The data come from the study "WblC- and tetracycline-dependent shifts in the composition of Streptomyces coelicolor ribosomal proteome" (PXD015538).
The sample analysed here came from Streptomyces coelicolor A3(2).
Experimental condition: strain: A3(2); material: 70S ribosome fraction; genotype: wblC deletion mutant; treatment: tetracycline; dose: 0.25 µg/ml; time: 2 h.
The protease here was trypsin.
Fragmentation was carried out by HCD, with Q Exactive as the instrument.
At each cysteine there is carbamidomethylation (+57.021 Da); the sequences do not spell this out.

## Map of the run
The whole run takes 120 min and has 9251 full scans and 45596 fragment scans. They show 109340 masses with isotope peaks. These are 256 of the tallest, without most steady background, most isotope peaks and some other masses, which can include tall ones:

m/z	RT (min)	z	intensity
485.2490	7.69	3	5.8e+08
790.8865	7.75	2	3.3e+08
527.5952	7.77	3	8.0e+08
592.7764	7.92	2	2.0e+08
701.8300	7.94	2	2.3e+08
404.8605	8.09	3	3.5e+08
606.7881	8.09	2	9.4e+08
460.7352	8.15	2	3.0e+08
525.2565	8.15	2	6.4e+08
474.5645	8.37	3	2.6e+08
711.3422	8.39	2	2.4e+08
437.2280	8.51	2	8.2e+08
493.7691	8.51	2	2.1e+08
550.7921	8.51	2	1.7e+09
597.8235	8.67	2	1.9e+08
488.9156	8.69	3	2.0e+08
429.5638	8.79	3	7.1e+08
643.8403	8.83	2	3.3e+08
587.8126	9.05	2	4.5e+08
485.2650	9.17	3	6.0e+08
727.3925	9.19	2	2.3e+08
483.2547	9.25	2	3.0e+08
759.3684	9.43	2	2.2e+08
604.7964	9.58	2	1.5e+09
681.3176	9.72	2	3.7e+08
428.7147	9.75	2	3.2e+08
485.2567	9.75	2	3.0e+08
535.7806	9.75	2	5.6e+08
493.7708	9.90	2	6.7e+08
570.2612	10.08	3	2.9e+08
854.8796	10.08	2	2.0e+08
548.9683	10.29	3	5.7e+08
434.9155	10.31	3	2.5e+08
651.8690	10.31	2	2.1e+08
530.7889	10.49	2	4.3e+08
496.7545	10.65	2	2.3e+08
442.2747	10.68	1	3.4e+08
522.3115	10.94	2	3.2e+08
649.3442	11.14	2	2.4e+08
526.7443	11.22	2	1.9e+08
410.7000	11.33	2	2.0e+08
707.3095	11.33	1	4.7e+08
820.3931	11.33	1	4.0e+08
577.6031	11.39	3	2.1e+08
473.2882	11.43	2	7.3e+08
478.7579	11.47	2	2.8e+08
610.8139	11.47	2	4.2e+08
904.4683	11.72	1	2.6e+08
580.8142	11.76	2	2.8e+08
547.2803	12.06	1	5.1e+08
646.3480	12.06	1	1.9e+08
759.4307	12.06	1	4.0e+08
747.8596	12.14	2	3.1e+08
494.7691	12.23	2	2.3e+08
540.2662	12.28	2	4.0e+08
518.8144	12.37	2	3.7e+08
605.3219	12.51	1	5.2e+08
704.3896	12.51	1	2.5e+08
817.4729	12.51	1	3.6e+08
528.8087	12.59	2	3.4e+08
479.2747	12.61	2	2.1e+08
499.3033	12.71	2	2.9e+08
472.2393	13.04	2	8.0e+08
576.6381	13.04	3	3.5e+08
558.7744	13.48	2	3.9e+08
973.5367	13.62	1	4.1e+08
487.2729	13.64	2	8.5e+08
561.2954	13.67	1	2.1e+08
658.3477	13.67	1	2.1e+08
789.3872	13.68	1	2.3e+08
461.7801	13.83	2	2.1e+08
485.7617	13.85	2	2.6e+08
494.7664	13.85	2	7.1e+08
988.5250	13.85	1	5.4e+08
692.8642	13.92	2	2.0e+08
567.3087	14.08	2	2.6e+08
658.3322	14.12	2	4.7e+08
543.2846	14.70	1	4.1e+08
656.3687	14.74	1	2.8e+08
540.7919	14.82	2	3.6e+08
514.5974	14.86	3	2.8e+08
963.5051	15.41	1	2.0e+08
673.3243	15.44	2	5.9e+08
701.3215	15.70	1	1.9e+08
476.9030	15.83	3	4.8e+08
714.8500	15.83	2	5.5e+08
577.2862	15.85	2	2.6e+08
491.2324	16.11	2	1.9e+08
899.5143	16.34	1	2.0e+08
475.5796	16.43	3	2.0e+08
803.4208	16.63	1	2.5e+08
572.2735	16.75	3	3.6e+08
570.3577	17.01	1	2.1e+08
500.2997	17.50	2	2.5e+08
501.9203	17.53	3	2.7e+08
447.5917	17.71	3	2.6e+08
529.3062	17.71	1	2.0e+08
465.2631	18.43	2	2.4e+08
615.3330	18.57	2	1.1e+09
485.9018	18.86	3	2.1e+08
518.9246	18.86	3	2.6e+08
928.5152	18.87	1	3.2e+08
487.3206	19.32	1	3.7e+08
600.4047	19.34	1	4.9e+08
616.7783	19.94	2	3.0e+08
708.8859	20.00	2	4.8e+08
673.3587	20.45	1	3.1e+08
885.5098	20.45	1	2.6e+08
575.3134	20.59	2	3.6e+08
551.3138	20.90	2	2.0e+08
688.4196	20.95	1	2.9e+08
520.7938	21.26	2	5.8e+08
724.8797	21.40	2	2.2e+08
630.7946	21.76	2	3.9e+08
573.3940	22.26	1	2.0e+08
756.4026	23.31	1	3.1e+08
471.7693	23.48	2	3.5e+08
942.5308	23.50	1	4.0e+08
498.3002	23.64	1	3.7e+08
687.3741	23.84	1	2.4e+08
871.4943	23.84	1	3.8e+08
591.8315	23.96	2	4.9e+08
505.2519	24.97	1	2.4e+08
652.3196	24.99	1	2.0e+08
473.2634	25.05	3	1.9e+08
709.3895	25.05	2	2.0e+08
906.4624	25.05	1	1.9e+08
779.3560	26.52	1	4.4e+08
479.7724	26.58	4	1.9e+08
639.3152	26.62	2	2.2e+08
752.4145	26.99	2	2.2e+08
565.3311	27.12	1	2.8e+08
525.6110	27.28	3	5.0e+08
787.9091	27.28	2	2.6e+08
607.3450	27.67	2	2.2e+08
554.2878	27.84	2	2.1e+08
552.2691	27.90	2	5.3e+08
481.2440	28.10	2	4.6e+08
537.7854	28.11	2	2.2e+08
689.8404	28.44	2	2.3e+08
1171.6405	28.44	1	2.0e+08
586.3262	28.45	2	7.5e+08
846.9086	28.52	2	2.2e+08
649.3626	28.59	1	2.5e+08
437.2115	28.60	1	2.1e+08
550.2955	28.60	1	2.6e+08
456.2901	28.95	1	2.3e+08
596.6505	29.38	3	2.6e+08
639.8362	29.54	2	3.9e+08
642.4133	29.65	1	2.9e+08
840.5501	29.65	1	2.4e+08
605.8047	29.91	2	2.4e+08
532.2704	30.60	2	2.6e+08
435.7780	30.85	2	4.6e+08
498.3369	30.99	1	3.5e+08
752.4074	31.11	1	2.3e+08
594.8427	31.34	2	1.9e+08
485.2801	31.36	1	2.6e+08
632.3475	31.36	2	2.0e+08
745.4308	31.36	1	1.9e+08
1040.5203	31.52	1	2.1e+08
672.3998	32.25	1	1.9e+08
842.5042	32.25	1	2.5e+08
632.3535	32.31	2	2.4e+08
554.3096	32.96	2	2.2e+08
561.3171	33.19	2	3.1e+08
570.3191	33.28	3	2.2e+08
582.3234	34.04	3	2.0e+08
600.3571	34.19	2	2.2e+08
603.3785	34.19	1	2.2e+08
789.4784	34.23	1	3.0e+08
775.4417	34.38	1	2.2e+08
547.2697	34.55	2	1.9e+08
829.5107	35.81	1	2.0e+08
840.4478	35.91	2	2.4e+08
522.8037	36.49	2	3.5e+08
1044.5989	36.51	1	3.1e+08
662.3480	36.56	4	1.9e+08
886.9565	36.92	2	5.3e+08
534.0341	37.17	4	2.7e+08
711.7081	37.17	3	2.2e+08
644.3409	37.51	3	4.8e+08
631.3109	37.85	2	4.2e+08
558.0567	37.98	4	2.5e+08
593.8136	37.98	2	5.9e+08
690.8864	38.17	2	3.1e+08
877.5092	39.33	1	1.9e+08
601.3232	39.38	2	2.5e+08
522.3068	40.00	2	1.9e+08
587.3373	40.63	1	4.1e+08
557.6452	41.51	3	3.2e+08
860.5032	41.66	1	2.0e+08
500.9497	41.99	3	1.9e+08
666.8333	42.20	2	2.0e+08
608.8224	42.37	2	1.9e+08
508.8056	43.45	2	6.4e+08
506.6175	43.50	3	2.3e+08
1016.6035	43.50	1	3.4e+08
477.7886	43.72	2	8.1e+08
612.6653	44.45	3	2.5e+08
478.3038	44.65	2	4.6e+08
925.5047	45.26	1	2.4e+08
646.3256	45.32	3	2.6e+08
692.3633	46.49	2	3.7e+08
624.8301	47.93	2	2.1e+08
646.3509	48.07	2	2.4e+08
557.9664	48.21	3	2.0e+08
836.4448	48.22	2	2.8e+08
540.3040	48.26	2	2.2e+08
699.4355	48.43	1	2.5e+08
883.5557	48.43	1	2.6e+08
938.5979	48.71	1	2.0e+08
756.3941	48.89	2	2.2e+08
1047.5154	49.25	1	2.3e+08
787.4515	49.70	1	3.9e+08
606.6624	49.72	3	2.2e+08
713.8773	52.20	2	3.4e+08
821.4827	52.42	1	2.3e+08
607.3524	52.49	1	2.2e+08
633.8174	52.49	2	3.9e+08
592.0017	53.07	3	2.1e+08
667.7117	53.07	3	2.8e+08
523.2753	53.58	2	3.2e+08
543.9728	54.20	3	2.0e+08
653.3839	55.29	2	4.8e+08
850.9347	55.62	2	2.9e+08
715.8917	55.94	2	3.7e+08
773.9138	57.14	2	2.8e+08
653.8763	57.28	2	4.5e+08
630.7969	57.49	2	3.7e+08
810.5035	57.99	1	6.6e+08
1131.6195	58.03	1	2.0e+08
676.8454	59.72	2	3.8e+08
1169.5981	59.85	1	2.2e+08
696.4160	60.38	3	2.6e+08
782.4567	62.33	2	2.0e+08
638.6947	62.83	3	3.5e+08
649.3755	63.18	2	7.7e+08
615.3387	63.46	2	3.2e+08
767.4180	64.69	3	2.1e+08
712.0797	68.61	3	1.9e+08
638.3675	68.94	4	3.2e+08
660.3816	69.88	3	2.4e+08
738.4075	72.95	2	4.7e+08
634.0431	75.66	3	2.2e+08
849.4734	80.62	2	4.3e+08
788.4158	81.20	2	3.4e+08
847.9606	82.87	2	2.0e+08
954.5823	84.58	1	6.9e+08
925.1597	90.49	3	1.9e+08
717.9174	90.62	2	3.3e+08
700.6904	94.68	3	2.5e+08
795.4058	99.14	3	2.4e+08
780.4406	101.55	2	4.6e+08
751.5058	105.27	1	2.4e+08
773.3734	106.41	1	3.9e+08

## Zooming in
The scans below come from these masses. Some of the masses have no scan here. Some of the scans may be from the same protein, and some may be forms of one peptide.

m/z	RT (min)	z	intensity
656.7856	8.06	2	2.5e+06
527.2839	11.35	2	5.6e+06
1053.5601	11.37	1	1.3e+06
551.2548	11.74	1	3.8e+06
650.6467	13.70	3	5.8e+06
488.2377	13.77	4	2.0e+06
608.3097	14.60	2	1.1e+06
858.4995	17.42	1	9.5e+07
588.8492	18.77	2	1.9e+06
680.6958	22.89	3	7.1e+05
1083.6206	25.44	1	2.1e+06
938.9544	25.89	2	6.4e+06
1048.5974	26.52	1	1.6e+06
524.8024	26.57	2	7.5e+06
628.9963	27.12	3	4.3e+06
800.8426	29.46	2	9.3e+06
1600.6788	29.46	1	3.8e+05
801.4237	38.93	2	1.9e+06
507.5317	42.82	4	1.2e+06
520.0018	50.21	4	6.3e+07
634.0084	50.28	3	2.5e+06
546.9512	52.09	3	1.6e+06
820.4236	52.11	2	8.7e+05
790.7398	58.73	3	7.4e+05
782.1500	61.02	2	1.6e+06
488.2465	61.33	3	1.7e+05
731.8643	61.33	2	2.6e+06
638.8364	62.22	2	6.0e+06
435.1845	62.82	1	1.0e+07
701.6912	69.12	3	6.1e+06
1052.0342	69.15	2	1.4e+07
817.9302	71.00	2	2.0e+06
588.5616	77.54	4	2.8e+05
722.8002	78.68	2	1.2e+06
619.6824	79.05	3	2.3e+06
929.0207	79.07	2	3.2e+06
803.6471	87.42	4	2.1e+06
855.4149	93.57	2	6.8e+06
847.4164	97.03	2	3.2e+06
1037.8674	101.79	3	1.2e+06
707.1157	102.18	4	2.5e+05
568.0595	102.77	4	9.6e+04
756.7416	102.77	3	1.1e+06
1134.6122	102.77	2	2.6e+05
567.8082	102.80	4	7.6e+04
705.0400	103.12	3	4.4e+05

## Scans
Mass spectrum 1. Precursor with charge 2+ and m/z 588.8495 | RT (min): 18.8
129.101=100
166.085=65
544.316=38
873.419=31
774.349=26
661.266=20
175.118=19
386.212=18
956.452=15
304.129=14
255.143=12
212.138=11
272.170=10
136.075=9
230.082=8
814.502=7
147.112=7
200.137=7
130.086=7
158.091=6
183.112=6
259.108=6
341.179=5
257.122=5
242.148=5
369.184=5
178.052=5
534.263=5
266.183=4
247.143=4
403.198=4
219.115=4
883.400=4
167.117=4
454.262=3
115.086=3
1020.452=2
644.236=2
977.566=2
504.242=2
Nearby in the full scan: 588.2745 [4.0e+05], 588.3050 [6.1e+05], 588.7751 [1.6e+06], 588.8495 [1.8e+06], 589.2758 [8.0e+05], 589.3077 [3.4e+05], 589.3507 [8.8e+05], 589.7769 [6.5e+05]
Ions assigned: 129.10 -> y_1-18 | 136.08 -> imm Y | 814.50 -> y_7 | 147.11 -> y_1 | 200.14 -> b_2 | 130.09 -> y_1-17 | 183.11 -> b_2-17 | 977.57 -> y_8
Leading candidate: KAYPDKITIK, probability 90%
Source protein: Oligopeptide-binding lipoprotein (SCO5477, O86572)

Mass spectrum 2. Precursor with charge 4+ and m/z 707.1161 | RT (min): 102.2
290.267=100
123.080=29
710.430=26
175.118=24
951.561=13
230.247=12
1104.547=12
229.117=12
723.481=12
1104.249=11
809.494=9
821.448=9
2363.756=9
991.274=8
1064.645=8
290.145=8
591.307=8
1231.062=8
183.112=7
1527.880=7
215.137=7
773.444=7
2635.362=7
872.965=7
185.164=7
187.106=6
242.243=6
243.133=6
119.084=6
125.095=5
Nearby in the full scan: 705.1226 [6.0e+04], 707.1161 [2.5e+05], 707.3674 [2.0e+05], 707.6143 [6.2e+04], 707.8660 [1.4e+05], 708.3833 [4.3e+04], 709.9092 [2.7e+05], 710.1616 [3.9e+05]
Ions assigned: 710.43 -> y_6 | 175.12 -> y_1 | 951.56 -> y_9 | 229.12 -> b_2 | 809.49 -> y_7 | 1064.65 -> y_10
Leading candidate: LDALTDSTSVDAGSLADELAAVTALLHR, probability 60%
Source protein: ATP synthase subunit delta (atpH, Q9K4D6), if the peptide is right

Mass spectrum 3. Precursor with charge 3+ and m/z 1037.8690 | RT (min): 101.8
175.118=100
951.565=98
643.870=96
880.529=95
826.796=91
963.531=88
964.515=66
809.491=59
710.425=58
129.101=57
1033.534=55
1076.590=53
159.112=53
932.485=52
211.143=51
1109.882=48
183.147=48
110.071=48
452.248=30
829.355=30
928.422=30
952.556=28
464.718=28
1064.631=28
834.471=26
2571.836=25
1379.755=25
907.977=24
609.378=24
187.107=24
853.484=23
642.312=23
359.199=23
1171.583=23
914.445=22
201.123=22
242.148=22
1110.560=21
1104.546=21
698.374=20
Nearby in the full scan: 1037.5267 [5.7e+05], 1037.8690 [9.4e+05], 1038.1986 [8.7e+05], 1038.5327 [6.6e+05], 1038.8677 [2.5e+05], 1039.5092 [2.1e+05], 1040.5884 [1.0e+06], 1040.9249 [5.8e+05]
Ions assigned: 175.12 -> y_1 | 951.57 -> y_9 | 880.53 -> y_8 | 809.49 -> y_7 | 710.43 -> y_6 | 110.07 -> imm H | 1379.76 -> y_13 | 609.38 -> y_5 | 914.45 -> b_8 | 242.15 -> AAV internal | 698.37 -> b_6
Leading candidate: ERLDALTDSTSVDAGSLADELAAVTALLHR at M+1, probability 90%
Source protein: ATP synthase subunit delta (atpH, Q9K4D6)

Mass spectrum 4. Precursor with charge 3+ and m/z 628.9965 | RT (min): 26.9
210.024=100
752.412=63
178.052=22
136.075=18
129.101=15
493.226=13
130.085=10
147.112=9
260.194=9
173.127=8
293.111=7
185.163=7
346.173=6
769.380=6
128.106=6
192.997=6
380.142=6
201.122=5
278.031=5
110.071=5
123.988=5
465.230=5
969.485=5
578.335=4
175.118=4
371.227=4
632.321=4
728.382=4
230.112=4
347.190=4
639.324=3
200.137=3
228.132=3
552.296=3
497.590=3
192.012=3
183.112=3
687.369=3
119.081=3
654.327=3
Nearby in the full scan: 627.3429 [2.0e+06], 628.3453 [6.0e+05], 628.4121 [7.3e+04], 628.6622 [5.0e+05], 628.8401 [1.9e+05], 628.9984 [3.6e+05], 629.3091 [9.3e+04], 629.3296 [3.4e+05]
Ions assigned: 185.16 -> a_2 | 175.12 -> y_1 | 728.38 -> y_14^2 | 687.37 -> y_6
Leading candidate: VLTDPAQSGEAKAELAQR at M+1, probability 50%
Source protein: ATP synthase subunit delta (atpH, Q9K4D6), if the peptide is right

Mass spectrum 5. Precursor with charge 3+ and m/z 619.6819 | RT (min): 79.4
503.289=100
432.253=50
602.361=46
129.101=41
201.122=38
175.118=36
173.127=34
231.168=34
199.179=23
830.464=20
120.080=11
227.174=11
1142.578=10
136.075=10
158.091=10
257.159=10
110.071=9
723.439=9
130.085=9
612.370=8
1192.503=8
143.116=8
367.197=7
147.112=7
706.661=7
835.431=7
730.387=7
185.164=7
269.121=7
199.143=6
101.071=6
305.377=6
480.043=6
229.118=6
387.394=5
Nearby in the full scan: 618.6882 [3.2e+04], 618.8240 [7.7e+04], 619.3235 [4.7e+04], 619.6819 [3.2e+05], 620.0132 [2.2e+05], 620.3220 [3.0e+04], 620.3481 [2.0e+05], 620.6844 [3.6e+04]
Ions assigned: 503.29 -> y_5 | 432.25 -> y_4 | 602.36 -> y_6 | 201.12 -> TV internal | 175.12 -> y_1 | 173.13 -> TV-28 internal | 199.18 -> a_2 | 830.46 -> y_8 | 227.17 -> b_2 | 158.09 -> y_1-17 | 257.16 -> y_2-17 | 612.37 -> b_6 | 101.07 -> imm Q | 229.12 -> DL internal
Leading candidate: LLGTQVSGTAVDLVAGTVR, probability 90%
Source protein: ATP synthase subunit delta (atpH, Q9K4D6)

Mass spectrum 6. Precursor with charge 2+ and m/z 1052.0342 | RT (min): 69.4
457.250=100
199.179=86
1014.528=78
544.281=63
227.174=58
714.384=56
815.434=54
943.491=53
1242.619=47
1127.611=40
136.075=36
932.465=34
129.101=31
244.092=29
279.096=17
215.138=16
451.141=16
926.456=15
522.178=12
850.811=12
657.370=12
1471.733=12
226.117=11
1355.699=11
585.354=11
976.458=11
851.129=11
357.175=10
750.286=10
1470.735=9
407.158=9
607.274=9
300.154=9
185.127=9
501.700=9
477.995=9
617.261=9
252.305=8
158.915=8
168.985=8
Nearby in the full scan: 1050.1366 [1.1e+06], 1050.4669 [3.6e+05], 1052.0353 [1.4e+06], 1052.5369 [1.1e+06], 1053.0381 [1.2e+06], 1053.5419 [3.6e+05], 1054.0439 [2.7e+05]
Ions assigned: 457.25 -> y_4 | 199.18 -> a_2 | 1014.53 -> y_10 | 544.28 -> y_5 | 227.17 -> b_2 | 714.38 -> y_7 | 815.43 -> y_8 | 943.49 -> y_9 | 1127.61 -> y_11 | 136.08 -> imm Y | 244.09 -> AGD internal | 279.10 -> DY internal | 451.14 -> GDYD internal | 657.37 -> y_6 | 1471.73 -> y_14 13C | 226.12 -> PQ internal | 976.46 -> b_9 | 357.18 -> IAGD internal | 1470.74 -> y_14 | 300.15 -> DLA internal | 185.13 -> IA internal
Leading candidate: LIAGDYDIDLAQTGLSPQGR, probability 99%
Source protein: Oligopeptide-binding lipoprotein (SCO5477, O86572)

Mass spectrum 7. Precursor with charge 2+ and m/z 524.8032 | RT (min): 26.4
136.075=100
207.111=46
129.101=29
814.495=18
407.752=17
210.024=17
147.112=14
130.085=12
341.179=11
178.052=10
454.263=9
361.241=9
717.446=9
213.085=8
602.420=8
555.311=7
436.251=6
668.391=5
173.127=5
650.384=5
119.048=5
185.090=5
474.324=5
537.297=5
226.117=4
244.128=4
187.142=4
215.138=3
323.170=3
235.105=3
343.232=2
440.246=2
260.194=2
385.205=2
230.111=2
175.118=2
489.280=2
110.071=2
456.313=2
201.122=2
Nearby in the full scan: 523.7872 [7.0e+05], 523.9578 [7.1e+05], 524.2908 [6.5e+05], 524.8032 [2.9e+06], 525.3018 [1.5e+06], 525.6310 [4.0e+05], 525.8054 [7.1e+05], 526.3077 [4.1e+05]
Ions assigned: 136.08 -> imm Y | 207.11 -> a_2 | 129.10 -> y_1-18 | 814.50 -> y_7 | 407.75 -> y_7^2 | 147.11 -> y_1 | 130.09 -> y_1-17 | 341.18 -> PDK internal | 454.26 -> PDKI internal | 361.24 -> y_3 | 717.45 -> y_6 | 213.09 -> PD internal | 602.42 -> y_5 | 555.31 -> PDKIT internal | 668.39 -> PDKITI internal | 185.09 -> PD-28 internal | 474.32 -> y_4 | 244.13 -> DK internal | 187.14 -> IT-28 internal | 215.14 -> IT internal | 235.11 -> b_2 | 343.23 -> y_3-18 | 260.19 -> y_2 | 489.28 -> y_8^2 | 456.31 -> y_4-18
Leading candidate: AYPDKITIK, probability 99%
Source protein: Oligopeptide-binding lipoprotein (SCO5477, O86572)

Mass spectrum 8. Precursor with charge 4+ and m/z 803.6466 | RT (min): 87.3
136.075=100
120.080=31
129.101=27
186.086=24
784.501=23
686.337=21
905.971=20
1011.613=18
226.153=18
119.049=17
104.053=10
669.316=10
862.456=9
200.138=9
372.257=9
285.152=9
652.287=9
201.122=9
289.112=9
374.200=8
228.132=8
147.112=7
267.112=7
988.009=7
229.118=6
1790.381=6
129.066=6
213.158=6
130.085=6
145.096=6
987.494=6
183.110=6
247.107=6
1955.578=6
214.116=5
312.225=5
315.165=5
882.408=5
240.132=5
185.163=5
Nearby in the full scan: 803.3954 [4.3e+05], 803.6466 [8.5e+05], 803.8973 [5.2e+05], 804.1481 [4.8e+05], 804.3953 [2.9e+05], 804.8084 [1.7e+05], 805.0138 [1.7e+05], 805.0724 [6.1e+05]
Ions assigned: 136.08 -> imm Y | 120.08 -> imm F | 129.10 -> y_1-18 | 186.09 -> AN internal | 784.50 -> y_7 | 686.34 -> b_7 | 905.97 -> y_16^2 | 1011.61 -> y_9 | 226.15 -> PK internal | 104.05 -> imm M | 669.32 -> b_7-17 | 862.46 -> y_15^2 | 200.14 -> NI-28 internal | 372.26 -> y_3 | 285.15 -> ANV internal | 289.11 -> b_3 | 228.13 -> NI internal | 147.11 -> y_1 | 130.09 -> y_1-17 | 987.49 -> y_17^2 | 214.12 -> NV internal | 315.17 -> SNI internal
Leading candidate: SSNIANVYTTDAYSGMYDFVNIGLKNPKK at M+1, probability 90%
Source protein: Oligopeptide-binding lipoprotein (SCO5477, O86572)

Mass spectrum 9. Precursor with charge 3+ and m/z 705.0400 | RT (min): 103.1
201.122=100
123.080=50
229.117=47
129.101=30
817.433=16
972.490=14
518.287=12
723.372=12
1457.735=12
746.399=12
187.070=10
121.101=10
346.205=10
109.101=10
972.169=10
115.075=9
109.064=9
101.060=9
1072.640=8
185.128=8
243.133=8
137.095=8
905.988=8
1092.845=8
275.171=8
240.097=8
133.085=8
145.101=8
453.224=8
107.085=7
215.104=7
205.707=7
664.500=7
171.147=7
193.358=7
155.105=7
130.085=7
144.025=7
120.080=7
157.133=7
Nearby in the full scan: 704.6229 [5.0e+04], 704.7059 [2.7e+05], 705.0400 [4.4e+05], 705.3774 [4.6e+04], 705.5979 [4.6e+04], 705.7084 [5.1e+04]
Ions assigned: 201.12 -> a_2 | 229.12 -> b_2 | 129.10 -> y_1-18 | 817.43 -> y_8 | 518.29 -> y_5 | 746.40 -> y_7 | 346.21 -> y_3 | 275.17 -> y_2 | 130.09 -> y_1-17
Leading candidate: DLVDALEQLANIADLTAAQK at M+1, probability 85%
Source protein: ATP synthase subunit delta (atpH, Q9K4D6)

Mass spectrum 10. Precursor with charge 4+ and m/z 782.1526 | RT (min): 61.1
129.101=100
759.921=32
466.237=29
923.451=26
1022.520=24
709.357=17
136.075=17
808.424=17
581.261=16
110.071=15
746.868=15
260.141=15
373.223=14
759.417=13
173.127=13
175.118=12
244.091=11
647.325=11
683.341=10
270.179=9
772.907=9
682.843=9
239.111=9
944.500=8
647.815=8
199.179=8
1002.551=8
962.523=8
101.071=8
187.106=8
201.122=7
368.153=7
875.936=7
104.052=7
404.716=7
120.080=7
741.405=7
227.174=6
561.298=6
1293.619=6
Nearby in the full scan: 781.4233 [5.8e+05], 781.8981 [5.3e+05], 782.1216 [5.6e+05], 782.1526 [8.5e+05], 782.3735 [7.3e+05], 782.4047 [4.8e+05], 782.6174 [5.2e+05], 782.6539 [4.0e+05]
Ions assigned: 129.10 -> y_1-18 | 136.08 -> imm Y | 944.50 -> y_9 | 101.07 -> imm Q | 741.41 -> b_7
Leading candidate: KVGIDVEIDQYDGSQYASVIGSPSNVQKK at M+1, probability 55%
Source protein: Oligopeptide-binding lipoprotein (SCO5477, O86572), if the peptide is right

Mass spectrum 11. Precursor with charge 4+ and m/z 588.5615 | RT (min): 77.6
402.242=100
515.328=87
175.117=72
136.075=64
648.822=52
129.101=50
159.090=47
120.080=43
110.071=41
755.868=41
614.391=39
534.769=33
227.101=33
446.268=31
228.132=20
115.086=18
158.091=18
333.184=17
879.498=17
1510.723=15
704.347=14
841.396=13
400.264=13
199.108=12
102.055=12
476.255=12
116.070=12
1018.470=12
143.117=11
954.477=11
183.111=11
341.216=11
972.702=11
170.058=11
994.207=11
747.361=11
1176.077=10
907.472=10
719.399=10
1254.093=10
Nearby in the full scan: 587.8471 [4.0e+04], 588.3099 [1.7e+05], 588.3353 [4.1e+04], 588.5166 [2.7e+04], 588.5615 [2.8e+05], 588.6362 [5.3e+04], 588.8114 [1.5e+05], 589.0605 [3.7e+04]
Ions assigned: 402.24 -> y_4 | 515.33 -> y_5 | 175.12 -> y_1 | 136.08 -> imm Y | 648.82 -> b_11^2 | 110.07 -> imm H | 755.87 -> b_13^2 | 614.39 -> y_6 | 534.77 -> b_9^2 | 227.10 -> PE internal | 228.13 -> LN internal | 158.09 -> y_1-17 | 1510.72 -> b_13 | 704.35 -> b_6 | 841.40 -> b_7 | 199.11 -> PE-28 internal | 102.06 -> imm E | 476.26 -> b_4 | 954.48 -> b_8 | 341.22 -> LNL internal | 747.36 -> b_13-17^2
Leading candidate: VYGRPMHLNLDVDPEVLGGIR at M+1, probability 90%
Source protein: ATP synthase subunit delta (atpH, Q9K4D6)

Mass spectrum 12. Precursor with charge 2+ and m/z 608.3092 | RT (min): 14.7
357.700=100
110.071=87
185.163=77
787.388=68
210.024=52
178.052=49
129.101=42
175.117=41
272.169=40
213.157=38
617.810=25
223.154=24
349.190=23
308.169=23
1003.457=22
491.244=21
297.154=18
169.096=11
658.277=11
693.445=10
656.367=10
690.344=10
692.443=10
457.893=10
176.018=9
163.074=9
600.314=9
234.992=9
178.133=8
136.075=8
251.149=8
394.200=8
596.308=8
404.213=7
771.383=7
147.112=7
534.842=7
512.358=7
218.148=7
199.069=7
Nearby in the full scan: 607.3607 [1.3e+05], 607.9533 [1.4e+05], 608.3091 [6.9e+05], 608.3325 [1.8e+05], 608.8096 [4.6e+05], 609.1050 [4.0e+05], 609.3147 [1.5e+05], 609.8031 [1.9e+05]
Ions assigned: 185.16 -> a_2 | 787.39 -> y_8 | 129.10 -> y_1-18 | 213.16 -> b_2 | 1003.46 -> y_10 | 491.24 -> y_5 | 297.15 -> PAQ internal | 690.34 -> y_7 | 394.20 -> y_8^2 | 404.21 -> y_4 | 147.11 -> y_1 | 218.15 -> y_2
Leading candidate: VLTDPAQSGEAK, probability 99%
Source protein: ATP synthase subunit delta (atpH, Q9K4D6)

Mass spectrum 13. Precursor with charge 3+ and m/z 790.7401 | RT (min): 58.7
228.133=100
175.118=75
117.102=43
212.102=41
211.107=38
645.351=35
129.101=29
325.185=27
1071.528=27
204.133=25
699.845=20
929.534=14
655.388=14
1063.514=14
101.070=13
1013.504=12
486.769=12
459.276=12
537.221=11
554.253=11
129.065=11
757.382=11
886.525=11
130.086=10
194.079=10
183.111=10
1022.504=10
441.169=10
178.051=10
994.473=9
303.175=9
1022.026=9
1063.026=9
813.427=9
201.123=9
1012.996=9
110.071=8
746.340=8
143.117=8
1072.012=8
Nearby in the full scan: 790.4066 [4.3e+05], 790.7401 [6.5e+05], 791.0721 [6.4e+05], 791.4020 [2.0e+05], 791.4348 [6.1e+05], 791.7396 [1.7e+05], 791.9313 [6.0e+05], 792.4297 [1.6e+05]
Ions assigned: 228.13 -> b_2 | 175.12 -> y_1 | 211.11 -> b_2-17 | 699.85 -> y_13-17^2 | 101.07 -> imm Q | 1013.50 -> y_19-17^2 | 486.77 -> y_8^2 | 459.28 -> y_4 | 129.07 -> AG internal | 757.38 -> y_21^3 | 183.11 -> SI-18 internal | 994.47 -> b_10-17 | 1063.03 -> y_20-17^2 | 201.12 -> SI internal | 1013.00 -> y_19-18^2
Leading candidate: VQVGDEVINGSIADRLEDAGRR at M+1, probability 60%
Source protein: ATP synthase subunit delta (atpH, Q9K4D6), if the peptide is right

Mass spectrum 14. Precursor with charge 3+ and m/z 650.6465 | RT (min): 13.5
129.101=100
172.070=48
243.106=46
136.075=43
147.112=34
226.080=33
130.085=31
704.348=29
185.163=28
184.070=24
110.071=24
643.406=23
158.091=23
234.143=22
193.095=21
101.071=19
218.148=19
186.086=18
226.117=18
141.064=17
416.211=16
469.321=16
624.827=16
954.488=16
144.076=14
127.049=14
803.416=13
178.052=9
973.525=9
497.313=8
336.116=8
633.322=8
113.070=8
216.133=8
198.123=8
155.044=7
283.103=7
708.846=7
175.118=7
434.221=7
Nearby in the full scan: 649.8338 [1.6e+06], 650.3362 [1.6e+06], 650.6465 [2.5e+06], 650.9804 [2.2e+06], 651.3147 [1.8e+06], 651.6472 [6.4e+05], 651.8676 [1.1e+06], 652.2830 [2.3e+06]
Ions assigned: 129.10 -> y_1-18 | 172.07 -> b_2 | 243.11 -> b_3 | 136.08 -> imm Y | 147.11 -> y_1 | 226.08 -> b_3-17 | 130.09 -> y_1-17 | 704.35 -> y_7 | 158.09 -> AN-28 internal | 101.07 -> imm Q | 218.15 -> y_2 | 186.09 -> AN internal | 416.21 -> y_4-18 | 144.08 -> a_2 | 803.42 -> y_8 | 336.12 -> GYD internal | 633.32 -> y_6 | 155.04 -> b_2-17 | 708.85 -> y_14^2 | 434.22 -> y_4
Leading candidate: NGAAGYDAANNKVAQASEAK, probability 90%
Source protein: Oligopeptide-binding lipoprotein (SCO5477, O86572)

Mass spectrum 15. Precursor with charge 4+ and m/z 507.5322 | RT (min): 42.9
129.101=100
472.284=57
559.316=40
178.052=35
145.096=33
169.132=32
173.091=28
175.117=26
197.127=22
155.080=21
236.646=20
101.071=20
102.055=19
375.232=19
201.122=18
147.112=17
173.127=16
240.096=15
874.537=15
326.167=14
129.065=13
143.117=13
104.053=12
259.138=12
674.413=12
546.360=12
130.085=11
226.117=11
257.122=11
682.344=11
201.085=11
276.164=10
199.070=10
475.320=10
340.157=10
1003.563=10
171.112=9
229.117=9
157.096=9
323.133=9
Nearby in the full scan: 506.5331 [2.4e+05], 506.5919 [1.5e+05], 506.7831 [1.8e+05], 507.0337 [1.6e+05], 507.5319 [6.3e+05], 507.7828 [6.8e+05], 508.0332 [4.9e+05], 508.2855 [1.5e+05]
Ions assigned: 129.10 -> y_1-18 | 101.07 -> imm Q | 102.06 -> imm E | 147.11 -> y_1 | 874.54 -> y_8 | 674.41 -> y_6 | 546.36 -> y_5 | 130.09 -> y_1-17 | 682.34 -> b_6 | 475.32 -> y_4 | 340.16 -> b_3-17 | 1003.56 -> y_9
Leading candidate: NNKPVEVATAESLQASLKK, probability 90%
Source protein: Oligopeptide-binding lipoprotein (SCO5477, O86572)

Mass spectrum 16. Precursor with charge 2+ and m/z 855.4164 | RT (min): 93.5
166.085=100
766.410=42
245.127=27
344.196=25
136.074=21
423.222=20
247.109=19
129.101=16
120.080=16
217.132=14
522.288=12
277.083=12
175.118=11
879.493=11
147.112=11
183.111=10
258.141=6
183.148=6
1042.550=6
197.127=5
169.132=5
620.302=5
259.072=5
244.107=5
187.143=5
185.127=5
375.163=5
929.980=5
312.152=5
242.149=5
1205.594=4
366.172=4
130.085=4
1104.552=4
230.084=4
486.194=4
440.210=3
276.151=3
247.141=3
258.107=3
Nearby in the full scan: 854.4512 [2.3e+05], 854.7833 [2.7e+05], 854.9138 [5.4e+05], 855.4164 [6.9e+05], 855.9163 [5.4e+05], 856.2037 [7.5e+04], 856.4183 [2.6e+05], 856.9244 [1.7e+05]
Ions assigned: 766.41 -> y_6 | 344.20 -> PFV internal | 136.07 -> imm Y | 423.22 -> y_3 | 247.11 -> b_2 | 129.10 -> y_1-18 | 120.08 -> imm F | 522.29 -> y_4 | 879.49 -> y_7 | 147.11 -> y_1 | 183.11 -> b_2-64 | 258.14 -> y_2-18 | 1042.55 -> y_8 | 620.30 -> PFVFE internal | 312.15 -> b_3-64 | 130.09 -> y_1-17 | 486.19 -> b_5-18 | 440.21 -> b_5-64 | 276.15 -> y_2 | 258.11 -> EGA internal
Leading candidate: VM(ox)EGAYYLPFVFEK at M+1, probability 99%
Source protein: Oligopeptide-binding lipoprotein (SCO5477, O86572)

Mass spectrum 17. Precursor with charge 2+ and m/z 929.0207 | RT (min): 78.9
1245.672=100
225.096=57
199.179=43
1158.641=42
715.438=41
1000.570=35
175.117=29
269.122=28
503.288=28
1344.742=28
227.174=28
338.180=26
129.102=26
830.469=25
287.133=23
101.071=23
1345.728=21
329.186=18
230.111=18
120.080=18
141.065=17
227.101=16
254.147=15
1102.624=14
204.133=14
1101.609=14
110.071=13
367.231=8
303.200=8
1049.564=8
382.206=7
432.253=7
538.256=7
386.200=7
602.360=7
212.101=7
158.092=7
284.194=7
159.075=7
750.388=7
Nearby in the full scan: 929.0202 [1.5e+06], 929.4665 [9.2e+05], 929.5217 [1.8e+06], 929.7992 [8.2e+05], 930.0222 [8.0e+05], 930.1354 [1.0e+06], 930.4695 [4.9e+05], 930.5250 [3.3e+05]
The same neutral mass as scan 5, at another charge and at about the same time. Recurring here: scan 5's b_2, y_1, y_4, y_5, y_6 and y_8.
Ions assigned: 1245.67 -> y_13 | 199.18 -> a_2 | 1158.64 -> y_12 | 715.44 -> y_7 | 1000.57 -> y_10 | 175.12 -> y_1 | 269.12 -> GTQ-18 internal | 503.29 -> y_5 | 1344.74 -> y_14 | 227.17 -> b_2 | 830.47 -> y_8 | 287.13 -> GTQ internal | 101.07 -> imm Q | 230.11 -> TQ internal | 141.07 -> GT-18 internal | 1101.61 -> y_11 | 367.23 -> b_4-18 | 432.25 -> y_4 | 386.20 -> GTQV internal | 602.36 -> y_6 | 212.10 -> TQ-18 internal | 158.09 -> y_1-17 | 284.19 -> b_3 | 159.08 -> GT internal
Leading candidate: LLGTQVSGTAVDLVAGTVR, probability 99%
Source protein: ATP synthase subunit delta (atpH, Q9K4D6)

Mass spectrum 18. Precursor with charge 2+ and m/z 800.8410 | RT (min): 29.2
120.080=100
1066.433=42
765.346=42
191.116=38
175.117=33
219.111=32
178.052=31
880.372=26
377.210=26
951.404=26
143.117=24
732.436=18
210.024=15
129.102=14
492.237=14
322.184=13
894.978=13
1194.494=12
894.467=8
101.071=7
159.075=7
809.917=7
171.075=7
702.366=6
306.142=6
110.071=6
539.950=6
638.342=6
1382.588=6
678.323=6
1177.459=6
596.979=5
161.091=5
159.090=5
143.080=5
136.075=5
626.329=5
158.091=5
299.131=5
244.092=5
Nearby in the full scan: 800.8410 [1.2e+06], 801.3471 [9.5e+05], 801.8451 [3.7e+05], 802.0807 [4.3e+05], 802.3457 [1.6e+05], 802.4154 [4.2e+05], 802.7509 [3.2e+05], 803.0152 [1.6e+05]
Ions assigned: 120.08 -> imm F | 1066.43 -> y_9 | 765.35 -> y_6 | 191.12 -> a_2 | 175.12 -> y_1 | 219.11 -> b_2 | 880.37 -> y_7 | 377.21 -> y_3 | 951.40 -> y_8 | 492.24 -> y_4 | 1194.49 -> y_10 | 101.07 -> imm Q | 159.08 -> AS internal | 306.14 -> b_3 | 1177.46 -> y_10-17 | 159.09 -> imm W | 158.09 -> y_1-17 | 244.09 -> QD internal
Leading candidate: FASTQDADSWDTTR, probability 99%
Source protein: Oligopeptide-binding lipoprotein (SCO5477, O86572)

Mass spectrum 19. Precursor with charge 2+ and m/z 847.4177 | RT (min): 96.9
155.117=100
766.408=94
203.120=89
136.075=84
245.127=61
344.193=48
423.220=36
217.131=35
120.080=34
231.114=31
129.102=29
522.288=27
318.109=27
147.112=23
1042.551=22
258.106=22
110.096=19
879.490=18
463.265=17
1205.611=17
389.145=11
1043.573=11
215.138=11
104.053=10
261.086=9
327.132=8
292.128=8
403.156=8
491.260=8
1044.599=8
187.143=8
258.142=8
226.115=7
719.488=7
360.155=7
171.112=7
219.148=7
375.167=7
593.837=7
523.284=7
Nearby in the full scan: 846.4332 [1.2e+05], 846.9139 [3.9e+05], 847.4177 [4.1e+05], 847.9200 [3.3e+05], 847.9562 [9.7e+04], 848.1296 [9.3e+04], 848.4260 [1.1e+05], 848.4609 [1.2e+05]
Ions assigned: 766.41 -> y_6 | 203.12 -> a_2 | 136.08 -> imm Y | 245.13 -> PF internal | 344.19 -> PFV internal | 423.22 -> y_3 | 217.13 -> PF-28 internal | 120.08 -> imm F | 231.11 -> b_2 | 129.10 -> y_1-18 | 522.29 -> y_4 | 318.11 -> MEG internal | 147.11 -> y_1 | 1042.55 -> y_8 | 258.11 -> EGA internal | 879.49 -> y_7 | 1205.61 -> y_9 | 389.15 -> MEGA internal | 104.05 -> imm M | 261.09 -> ME internal | 327.13 -> YY internal | 292.13 -> GAY internal | 491.26 -> PFVF internal | 258.14 -> y_2-18 | 360.16 -> b_3
Leading candidate: VMEGAYYLPFVFEK at M+1, probability 99%
Source protein: Oligopeptide-binding lipoprotein (SCO5477, O86572)

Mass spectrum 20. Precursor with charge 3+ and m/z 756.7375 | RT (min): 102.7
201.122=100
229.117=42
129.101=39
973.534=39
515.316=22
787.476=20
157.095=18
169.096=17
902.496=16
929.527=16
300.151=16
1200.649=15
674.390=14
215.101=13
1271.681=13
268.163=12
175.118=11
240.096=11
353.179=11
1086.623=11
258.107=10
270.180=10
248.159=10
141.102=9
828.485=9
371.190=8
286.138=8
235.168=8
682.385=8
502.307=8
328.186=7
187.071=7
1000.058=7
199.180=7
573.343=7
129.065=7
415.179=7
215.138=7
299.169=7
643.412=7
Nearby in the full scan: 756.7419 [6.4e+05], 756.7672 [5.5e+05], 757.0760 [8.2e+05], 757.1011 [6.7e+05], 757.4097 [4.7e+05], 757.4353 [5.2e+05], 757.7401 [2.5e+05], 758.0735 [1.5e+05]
Ions assigned: 201.12 -> a_2 | 229.12 -> b_2 | 973.53 -> y_9 | 787.48 -> y_7 | 902.50 -> y_8 | 300.15 -> DAL internal | 1200.65 -> y_11 | 674.39 -> y_6 | 215.10 -> VD internal | 1271.68 -> y_12 | 175.12 -> y_1 | 240.10 -> EQ-18 internal | 353.18 -> LEQ-18 internal | 1086.62 -> y_10 | 258.11 -> EQ internal | 371.19 -> LEQ internal | 286.14 -> VDA internal | 502.31 -> y_4 | 328.19 -> b_3 | 187.07 -> DA internal | 573.34 -> y_5 | 215.14 -> LT internal | 299.17 -> LAN internal
Leading candidate: DLVDALEQLANIADLTAAQKR, probability 99%
Source protein: ATP synthase subunit delta (atpH, Q9K4D6)

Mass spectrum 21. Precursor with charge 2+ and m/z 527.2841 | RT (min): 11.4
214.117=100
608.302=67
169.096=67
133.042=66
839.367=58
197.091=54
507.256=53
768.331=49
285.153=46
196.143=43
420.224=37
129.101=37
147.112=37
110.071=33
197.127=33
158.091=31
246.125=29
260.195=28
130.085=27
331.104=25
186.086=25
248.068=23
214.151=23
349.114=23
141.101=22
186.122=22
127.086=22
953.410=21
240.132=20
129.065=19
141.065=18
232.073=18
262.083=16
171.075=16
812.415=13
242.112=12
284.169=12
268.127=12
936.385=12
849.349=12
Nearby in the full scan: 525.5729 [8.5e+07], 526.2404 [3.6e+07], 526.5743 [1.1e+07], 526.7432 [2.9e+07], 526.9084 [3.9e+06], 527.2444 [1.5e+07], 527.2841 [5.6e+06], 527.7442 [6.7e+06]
Ions assigned: 129.10 -> y_1-18 | 147.11 -> y_1 | 110.07 -> imm H | 130.09 -> y_1-17 | 214.15 -> a_2 | 812.42 -> y_7 | 284.17 -> y_2
Leading candidate: QIATEINHK, probability 90%
Source protein: Oligopeptide-binding lipoprotein (SCO5477, O86572)

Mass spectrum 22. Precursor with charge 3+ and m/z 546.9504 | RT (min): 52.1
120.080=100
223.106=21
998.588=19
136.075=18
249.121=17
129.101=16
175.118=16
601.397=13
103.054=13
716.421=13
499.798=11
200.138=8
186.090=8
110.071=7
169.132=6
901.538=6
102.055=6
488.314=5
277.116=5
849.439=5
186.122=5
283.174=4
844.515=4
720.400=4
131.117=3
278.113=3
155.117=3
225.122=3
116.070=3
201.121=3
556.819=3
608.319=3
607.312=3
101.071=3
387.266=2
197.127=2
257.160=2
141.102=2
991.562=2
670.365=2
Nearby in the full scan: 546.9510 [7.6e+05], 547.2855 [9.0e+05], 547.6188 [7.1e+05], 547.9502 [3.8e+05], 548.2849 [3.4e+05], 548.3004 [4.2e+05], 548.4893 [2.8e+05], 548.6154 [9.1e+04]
Ions assigned: 120.08 -> imm F | 998.59 -> y_9 | 136.08 -> imm Y | 249.12 -> a_2 | 175.12 -> y_1 | 601.40 -> y_5 | 716.42 -> y_6 | 499.80 -> y_9^2 | 901.54 -> y_8 | 102.06 -> imm E | 488.31 -> y_4 | 277.12 -> b_2 | 186.12 -> GK internal | 283.17 -> PGK internal | 844.52 -> y_7 | 278.11 -> YN internal | 556.82 -> y_10^2 | 387.27 -> y_3 | 257.16 -> y_2-17
Leading candidate: FESYNPGKDLTLVR, probability 99%
Source protein: Oligopeptide-binding lipoprotein (SCO5477, O86572)

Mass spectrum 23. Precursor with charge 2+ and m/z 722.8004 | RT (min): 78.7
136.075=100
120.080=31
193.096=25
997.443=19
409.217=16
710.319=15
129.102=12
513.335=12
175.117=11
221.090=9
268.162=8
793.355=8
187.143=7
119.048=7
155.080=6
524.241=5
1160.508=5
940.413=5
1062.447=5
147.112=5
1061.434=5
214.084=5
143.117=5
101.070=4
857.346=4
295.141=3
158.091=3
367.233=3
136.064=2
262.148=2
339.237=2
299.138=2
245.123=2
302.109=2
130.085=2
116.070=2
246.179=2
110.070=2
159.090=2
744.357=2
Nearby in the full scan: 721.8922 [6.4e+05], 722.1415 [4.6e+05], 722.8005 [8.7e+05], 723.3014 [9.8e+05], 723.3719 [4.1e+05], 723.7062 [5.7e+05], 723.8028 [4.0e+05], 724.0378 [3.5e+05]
Ions assigned: 136.08 -> imm Y | 120.08 -> imm F | 193.10 -> a_2 | 997.44 -> y_8-64 | 409.22 -> y_3 | 710.32 -> y_5 | 175.12 -> y_1 | 221.09 -> b_2 | 793.36 -> y_6-64 | 524.24 -> y_4 | 1160.51 -> y_9-64 | 1061.43 -> y_8 | 857.35 -> y_6 | 158.09 -> y_1-17 | 262.15 -> y_2 | 245.12 -> y_2-17 | 302.11 -> WD internal | 159.09 -> imm W
Leading candidate: GYYGFM(ox)WDFSR, probability 99%
Source protein: Oligopeptide-binding lipoprotein (SCO5477, O86572)

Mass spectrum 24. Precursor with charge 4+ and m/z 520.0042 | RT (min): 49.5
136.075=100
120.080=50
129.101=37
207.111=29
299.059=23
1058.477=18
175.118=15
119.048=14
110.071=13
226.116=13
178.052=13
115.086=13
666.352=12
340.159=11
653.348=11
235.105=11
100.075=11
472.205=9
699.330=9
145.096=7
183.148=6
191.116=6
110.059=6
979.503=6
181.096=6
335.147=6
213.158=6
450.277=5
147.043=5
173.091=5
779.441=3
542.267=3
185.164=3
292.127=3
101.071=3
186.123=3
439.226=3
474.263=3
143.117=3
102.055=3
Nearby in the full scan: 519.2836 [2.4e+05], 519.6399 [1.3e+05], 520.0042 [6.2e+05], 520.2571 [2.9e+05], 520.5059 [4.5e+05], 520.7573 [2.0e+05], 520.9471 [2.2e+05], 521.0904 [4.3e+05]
Ions assigned: 136.08 -> imm Y | 120.08 -> imm F | 207.11 -> a_2 | 1058.48 -> y_8 | 175.12 -> y_1 | 110.07 -> imm H | 226.12 -> PQ internal | 340.16 -> PQN internal | 235.11 -> b_2 | 472.21 -> y_3 | 699.33 -> y_5 | 335.15 -> y_2 | 542.27 -> y_13^3 | 101.07 -> imm Q | 439.23 -> PQNV internal
Leading candidate: YAAFPQNVKPFDNIHCR, probability 90%
Source protein: Oligopeptide-binding lipoprotein (SCO5477, O86572)

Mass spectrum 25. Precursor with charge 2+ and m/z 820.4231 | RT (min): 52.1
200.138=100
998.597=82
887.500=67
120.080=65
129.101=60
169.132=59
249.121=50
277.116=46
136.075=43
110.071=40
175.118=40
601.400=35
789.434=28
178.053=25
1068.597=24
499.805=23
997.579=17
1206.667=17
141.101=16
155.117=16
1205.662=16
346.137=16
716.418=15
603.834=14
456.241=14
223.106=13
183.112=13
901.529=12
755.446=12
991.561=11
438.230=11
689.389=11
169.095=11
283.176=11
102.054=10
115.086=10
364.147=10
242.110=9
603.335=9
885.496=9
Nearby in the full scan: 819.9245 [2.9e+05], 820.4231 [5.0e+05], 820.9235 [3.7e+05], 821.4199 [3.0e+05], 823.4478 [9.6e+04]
Ions assigned: 998.60 -> y_9 | 120.08 -> imm F | 249.12 -> a_2 | 277.12 -> b_2 | 136.08 -> imm Y | 175.12 -> y_1 | 601.40 -> y_5 | 499.81 -> y_9^2 | 346.14 -> b_3-18 | 716.42 -> y_6 | 901.53 -> y_8 | 283.18 -> PGK internal | 102.05 -> imm E | 364.15 -> b_3
Leading candidate: FESYNPGKDLTLVR at M+1, probability 98%
Source protein: Oligopeptide-binding lipoprotein (SCO5477, O86572)

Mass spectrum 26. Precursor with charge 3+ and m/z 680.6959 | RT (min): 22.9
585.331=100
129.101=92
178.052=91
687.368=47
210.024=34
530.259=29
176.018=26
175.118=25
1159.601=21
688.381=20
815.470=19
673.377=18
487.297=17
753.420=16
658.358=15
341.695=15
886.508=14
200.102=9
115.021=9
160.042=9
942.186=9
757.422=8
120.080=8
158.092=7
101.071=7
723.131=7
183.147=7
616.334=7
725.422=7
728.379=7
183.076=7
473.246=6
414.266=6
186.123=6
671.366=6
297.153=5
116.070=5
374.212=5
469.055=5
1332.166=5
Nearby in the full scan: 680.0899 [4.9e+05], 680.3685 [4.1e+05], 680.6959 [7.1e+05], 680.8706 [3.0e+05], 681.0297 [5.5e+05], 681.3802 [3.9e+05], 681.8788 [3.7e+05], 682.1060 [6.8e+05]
Ions assigned: 585.33 -> b_5 | 687.37 -> y_6 | 175.12 -> y_1 | 1159.60 -> y_11 | 815.47 -> y_7 | 487.30 -> y_4 | 753.42 -> b_7 | 341.70 -> b_6^2 | 886.51 -> y_8 | 200.10 -> AQ internal | 120.08 -> b_2-17^2 | 158.09 -> y_1-17 | 101.07 -> imm Q | 616.33 -> y_5 | 725.42 -> a_7 | 728.38 -> y_14^2 | 297.15 -> PAQ internal | 374.21 -> y_3
Leading candidate: RVLTDPAQSGEAKAELAQR, probability 99%
Source protein: ATP synthase subunit delta (atpH, Q9K4D6)

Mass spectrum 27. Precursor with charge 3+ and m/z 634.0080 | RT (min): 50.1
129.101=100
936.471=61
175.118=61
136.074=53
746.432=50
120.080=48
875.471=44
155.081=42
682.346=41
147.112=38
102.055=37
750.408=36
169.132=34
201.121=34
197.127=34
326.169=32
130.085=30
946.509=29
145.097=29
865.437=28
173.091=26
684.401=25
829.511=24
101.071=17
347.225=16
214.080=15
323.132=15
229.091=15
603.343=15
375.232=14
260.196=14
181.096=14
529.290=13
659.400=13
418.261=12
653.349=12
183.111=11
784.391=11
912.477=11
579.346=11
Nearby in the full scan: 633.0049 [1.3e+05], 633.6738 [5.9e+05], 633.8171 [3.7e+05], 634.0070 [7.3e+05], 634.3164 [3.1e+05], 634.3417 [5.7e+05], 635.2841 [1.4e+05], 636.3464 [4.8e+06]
Ions assigned: 129.10 -> y_1-18 | 936.47 -> b_9-17 | 746.43 -> y_7 | 875.47 -> y_8 | 682.35 -> b_6 | 147.11 -> y_1 | 102.06 -> imm E | 201.12 -> y_4-17^2 | 326.17 -> PVE internal | 130.09 -> y_1-17 | 946.51 -> y_9 | 101.07 -> imm Q | 347.23 -> y_3 | 229.09 -> b_2 | 260.20 -> y_2 | 529.29 -> y_5-17 | 659.40 -> y_6 | 418.26 -> y_4
Leading candidate: NNKPVEVATAESLQASLK at M+1, probability 99%
Source protein: Oligopeptide-binding lipoprotein (SCO5477, O86572)

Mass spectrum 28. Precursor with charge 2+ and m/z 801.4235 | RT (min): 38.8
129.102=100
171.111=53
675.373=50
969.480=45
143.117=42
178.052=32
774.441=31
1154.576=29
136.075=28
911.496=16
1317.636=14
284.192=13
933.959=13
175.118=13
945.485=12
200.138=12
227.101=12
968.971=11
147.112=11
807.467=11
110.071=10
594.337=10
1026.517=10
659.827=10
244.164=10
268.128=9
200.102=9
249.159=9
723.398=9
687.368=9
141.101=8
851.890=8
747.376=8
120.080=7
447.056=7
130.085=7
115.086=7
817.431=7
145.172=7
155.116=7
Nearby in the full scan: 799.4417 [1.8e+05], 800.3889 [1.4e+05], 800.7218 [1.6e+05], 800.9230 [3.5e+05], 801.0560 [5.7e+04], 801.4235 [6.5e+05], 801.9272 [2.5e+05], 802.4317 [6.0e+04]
Ions assigned: 171.11 -> b_2 | 675.37 -> y_6 | 143.12 -> a_2 | 774.44 -> y_7 | 1154.58 -> y_11 | 136.08 -> imm Y | 911.50 -> y_8 | 1317.64 -> y_12 | 284.19 -> b_3 | 175.12 -> y_1 | 110.07 -> imm H | 1026.52 -> y_9
Leading candidate: AVLYGADHVSLQTAR at M+1, probability 99%
Source protein: Oligopeptide-binding lipoprotein (SCO5477, O86572)

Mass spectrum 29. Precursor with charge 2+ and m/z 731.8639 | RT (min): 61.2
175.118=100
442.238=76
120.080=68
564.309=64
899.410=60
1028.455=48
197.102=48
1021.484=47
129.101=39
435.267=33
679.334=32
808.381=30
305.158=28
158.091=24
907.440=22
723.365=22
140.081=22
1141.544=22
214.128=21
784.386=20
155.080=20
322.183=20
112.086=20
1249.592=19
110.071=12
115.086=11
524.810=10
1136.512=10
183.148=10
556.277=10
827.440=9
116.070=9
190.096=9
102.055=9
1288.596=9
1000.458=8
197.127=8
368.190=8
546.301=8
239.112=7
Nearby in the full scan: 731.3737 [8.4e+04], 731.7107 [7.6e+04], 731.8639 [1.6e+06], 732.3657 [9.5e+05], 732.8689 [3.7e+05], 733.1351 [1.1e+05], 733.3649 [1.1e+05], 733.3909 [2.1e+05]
Ions assigned: 175.12 -> y_1 | 442.24 -> b_4 | 120.08 -> imm F | 564.31 -> y_4 | 899.41 -> b_8 | 1028.46 -> b_9 | 197.10 -> b_2-17 | 1021.48 -> y_8 | 435.27 -> y_3 | 679.33 -> y_5 | 808.38 -> y_6 | 305.16 -> y_2-17 | 158.09 -> y_1-17 | 907.44 -> y_7 | 1141.54 -> b_10 | 214.13 -> b_2 | 784.39 -> b_7 | 322.18 -> y_2 | 112.09 -> imm R-17 | 1249.59 -> y_10 | 1136.51 -> y_9 | 556.28 -> b_5 | 102.06 -> imm E | 1288.60 -> b_11 | 1000.46 -> a_9 | 546.30 -> y_4-18
Leading candidate: GRLDNVEDELFR, probability 99%
Source protein: ATP synthase subunit delta (atpH, Q9K4D6)

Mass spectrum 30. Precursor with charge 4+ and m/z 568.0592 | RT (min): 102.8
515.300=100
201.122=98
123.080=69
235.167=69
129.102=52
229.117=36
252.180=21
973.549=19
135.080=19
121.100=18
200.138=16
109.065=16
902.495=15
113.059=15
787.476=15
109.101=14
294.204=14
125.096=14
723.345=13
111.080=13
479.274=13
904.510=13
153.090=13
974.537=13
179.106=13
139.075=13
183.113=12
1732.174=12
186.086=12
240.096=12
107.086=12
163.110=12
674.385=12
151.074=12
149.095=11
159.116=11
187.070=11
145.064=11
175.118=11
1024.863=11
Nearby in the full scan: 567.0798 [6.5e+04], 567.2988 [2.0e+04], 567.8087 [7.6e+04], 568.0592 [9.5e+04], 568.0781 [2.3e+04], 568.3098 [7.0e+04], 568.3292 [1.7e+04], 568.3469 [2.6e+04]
Ions assigned: 201.12 -> a_2 | 229.12 -> b_2 | 973.55 -> y_9 | 902.50 -> y_8 | 787.48 -> y_7 | 904.51 -> y_17-18^2 | 674.39 -> y_6 | 175.12 -> y_1
Leading candidate: DLVDALEQLANIADLTAAQKR at M+1, probability 90%
Source protein: ATP synthase subunit delta (atpH, Q9K4D6)

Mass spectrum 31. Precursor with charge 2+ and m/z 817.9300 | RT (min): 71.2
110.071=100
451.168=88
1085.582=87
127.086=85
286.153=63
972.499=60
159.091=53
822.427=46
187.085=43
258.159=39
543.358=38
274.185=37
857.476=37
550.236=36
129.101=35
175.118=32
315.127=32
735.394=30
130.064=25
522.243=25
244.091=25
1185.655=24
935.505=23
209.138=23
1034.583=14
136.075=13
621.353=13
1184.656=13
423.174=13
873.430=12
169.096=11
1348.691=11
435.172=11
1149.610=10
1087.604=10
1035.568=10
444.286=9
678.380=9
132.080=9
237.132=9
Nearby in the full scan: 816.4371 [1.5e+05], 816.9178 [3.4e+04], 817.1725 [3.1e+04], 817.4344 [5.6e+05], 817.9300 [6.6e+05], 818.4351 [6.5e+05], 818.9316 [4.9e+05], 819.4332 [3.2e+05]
Ions assigned: 286.15 -> b_2 | 159.09 -> imm W | 822.43 -> y_8 | 258.16 -> a_2 | 129.10 -> y_1-18 | 315.13 -> AQD internal | 735.39 -> y_7 | 935.51 -> y_9 | 1034.58 -> y_10 | 136.08 -> imm Y | 621.35 -> y_5 | 1348.69 -> y_13 | 1149.61 -> y_11 | 678.38 -> y_6
Leading candidate: VWAQDVLSGGPTYLK at M+1, probability 99%
Source protein: Oligopeptide-binding lipoprotein (SCO5477, O86572)

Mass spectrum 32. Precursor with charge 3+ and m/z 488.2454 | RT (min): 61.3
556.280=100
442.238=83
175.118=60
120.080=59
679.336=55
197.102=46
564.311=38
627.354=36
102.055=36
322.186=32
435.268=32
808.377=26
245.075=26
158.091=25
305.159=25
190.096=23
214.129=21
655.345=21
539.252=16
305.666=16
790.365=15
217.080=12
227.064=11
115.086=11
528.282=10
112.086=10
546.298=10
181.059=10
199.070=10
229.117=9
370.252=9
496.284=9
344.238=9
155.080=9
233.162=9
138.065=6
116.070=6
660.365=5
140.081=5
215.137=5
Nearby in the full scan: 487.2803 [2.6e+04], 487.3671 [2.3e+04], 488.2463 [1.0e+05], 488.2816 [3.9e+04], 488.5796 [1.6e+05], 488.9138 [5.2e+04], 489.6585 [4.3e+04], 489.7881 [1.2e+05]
Same neutral mass as scan 29, at another charge and at about the same time. Shared peaks include scan 29's b_4, b_5, y_1, y_2, y_3, y_4, y_5 and y_6.
Ions assigned: 556.28 -> b_5 | 442.24 -> b_4 | 175.12 -> y_1 | 120.08 -> imm F | 679.34 -> y_5 | 197.10 -> b_2-17 | 564.31 -> y_4 | 627.35 -> a_6 | 102.06 -> imm E | 322.19 -> y_2 | 435.27 -> y_3 | 808.38 -> y_6 | 245.08 -> ED internal | 158.09 -> y_1-17 | 305.16 -> y_2-17 | 214.13 -> b_2 | 655.35 -> b_6 | 539.25 -> b_5-17 | 790.37 -> y_6-18 | 217.08 -> ED-28 internal | 227.06 -> ED-18 internal | 528.28 -> a_5 | 112.09 -> imm R-17 | 546.30 -> y_4-18 | 229.12 -> LD internal
Leading candidate: GRLDNVEDELFR, probability 99%
Source protein: ATP synthase subunit delta (atpH, Q9K4D6)

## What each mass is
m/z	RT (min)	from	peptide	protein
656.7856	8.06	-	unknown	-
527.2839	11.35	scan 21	QIATEINHK	Oligopeptide-binding lipoprotein (O86572)
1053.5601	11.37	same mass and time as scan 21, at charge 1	QIATEINHK	Oligopeptide-binding lipoprotein (O86572)
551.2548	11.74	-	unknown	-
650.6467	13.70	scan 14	NGAAGYDAANNKVAQASEAK	Oligopeptide-binding lipoprotein (O86572)
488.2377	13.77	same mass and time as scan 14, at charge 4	NGAAGYDAANNKVAQASEAK	Oligopeptide-binding lipoprotein (O86572)
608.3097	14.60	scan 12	VLTDPAQSGEAK	atpH
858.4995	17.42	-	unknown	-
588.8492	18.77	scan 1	KAYPDKITIK	Oligopeptide-binding lipoprotein (O86572)
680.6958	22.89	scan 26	RVLTDPAQSGEAKAELAQR	atpH
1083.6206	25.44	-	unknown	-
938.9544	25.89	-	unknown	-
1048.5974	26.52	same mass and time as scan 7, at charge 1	AYPDKITIK	Oligopeptide-binding lipoprotein (O86572)
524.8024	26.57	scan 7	AYPDKITIK	Oligopeptide-binding lipoprotein (O86572)
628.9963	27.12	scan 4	VLTDPAQSGEAKAELAQR at M+1 (only a guess)	atpH, if the peptide is right
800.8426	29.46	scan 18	FASTQDADSWDTTR	Oligopeptide-binding lipoprotein (O86572)
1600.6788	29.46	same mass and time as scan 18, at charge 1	FASTQDADSWDTTR	Oligopeptide-binding lipoprotein (O86572)
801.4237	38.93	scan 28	AVLYGADHVSLQTAR at M+1	Oligopeptide-binding lipoprotein (O86572)
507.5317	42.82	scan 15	NNKPVEVATAESLQASLKK	Oligopeptide-binding lipoprotein (O86572)
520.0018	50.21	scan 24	YAAFPQNVKPFDNIHCR	Oligopeptide-binding lipoprotein (O86572)
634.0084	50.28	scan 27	NNKPVEVATAESLQASLK at M+1	Oligopeptide-binding lipoprotein (O86572)
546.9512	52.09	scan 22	FESYNPGKDLTLVR	Oligopeptide-binding lipoprotein (O86572)
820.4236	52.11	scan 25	FESYNPGKDLTLVR at M+1	Oligopeptide-binding lipoprotein (O86572)
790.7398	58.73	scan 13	VQVGDEVINGSIADRLEDAGRR at M+1 (uncertain)	atpH, if the peptide is right
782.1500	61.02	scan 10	KVGIDVEIDQYDGSQYASVIGSPSNVQKK at M+1 (uncertain)	Oligopeptide-binding lipoprotein (O86572), if the peptide is right
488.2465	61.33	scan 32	GRLDNVEDELFR	atpH
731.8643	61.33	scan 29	GRLDNVEDELFR	atpH
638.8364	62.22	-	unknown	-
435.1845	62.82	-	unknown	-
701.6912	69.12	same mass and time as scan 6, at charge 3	LIAGDYDIDLAQTGLSPQGR	Oligopeptide-binding lipoprotein (O86572)
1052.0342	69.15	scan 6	LIAGDYDIDLAQTGLSPQGR	Oligopeptide-binding lipoprotein (O86572)
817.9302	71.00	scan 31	VWAQDVLSGGPTYLK at M+1	Oligopeptide-binding lipoprotein (O86572)
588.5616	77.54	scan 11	VYGRPMHLNLDVDPEVLGGIR at M+1	atpH
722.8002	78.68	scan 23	GYYGFM(ox)WDFSR	Oligopeptide-binding lipoprotein (O86572)
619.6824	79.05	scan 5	LLGTQVSGTAVDLVAGTVR	atpH
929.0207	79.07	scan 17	LLGTQVSGTAVDLVAGTVR	atpH
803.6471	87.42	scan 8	SSNIANVYTTDAYSGMYDFVNIGLKNPKK at M+1	Oligopeptide-binding lipoprotein (O86572)
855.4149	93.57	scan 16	VM(ox)EGAYYLPFVFEK at M+1	Oligopeptide-binding lipoprotein (O86572)
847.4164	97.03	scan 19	VMEGAYYLPFVFEK at M+1	Oligopeptide-binding lipoprotein (O86572)
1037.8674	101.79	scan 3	ERLDALTDSTSVDAGSLADELAAVTALLHR at M+1	atpH
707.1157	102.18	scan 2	LDALTDSTSVDAGSLADELAAVTALLHR (uncertain)	atpH, if the peptide is right
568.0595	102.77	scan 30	DLVDALEQLANIADLTAAQKR at M+1	atpH
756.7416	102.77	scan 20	DLVDALEQLANIADLTAAQKR	atpH
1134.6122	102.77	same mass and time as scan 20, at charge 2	DLVDALEQLANIADLTAAQKR	atpH
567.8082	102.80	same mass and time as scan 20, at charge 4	DLVDALEQLANIADLTAAQKR	atpH
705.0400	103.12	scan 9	DLVDALEQLANIADLTAAQK at M+1	atpH

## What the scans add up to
- Scans 1, 6, 7, 8, 14, 15, 16, 18, 19, 21, 22, 23, 24, 25, 27, 28 and 31: 15 peptides of Oligopeptide-binding lipoprotein (SCO5477, O86572). These scans cover residues 43-62, 69-93, 159-173, 252-265, 278-287, 299-318, 339-355, 357-371, 435-453, 544-566 and 572-600 of its 600 residues. Scan 10 may belong here too.
- Scans 3, 5, 9, 11, 12, 17, 20, 26, 29, 30 and 32: 8 peptides of ATP synthase subunit delta (atpH, Q9K4D6). These scans cover residues 17-46, 52-89, 97-129 and 229-249 of its 274 residues. Scans 2, 4 and 13 may belong here too.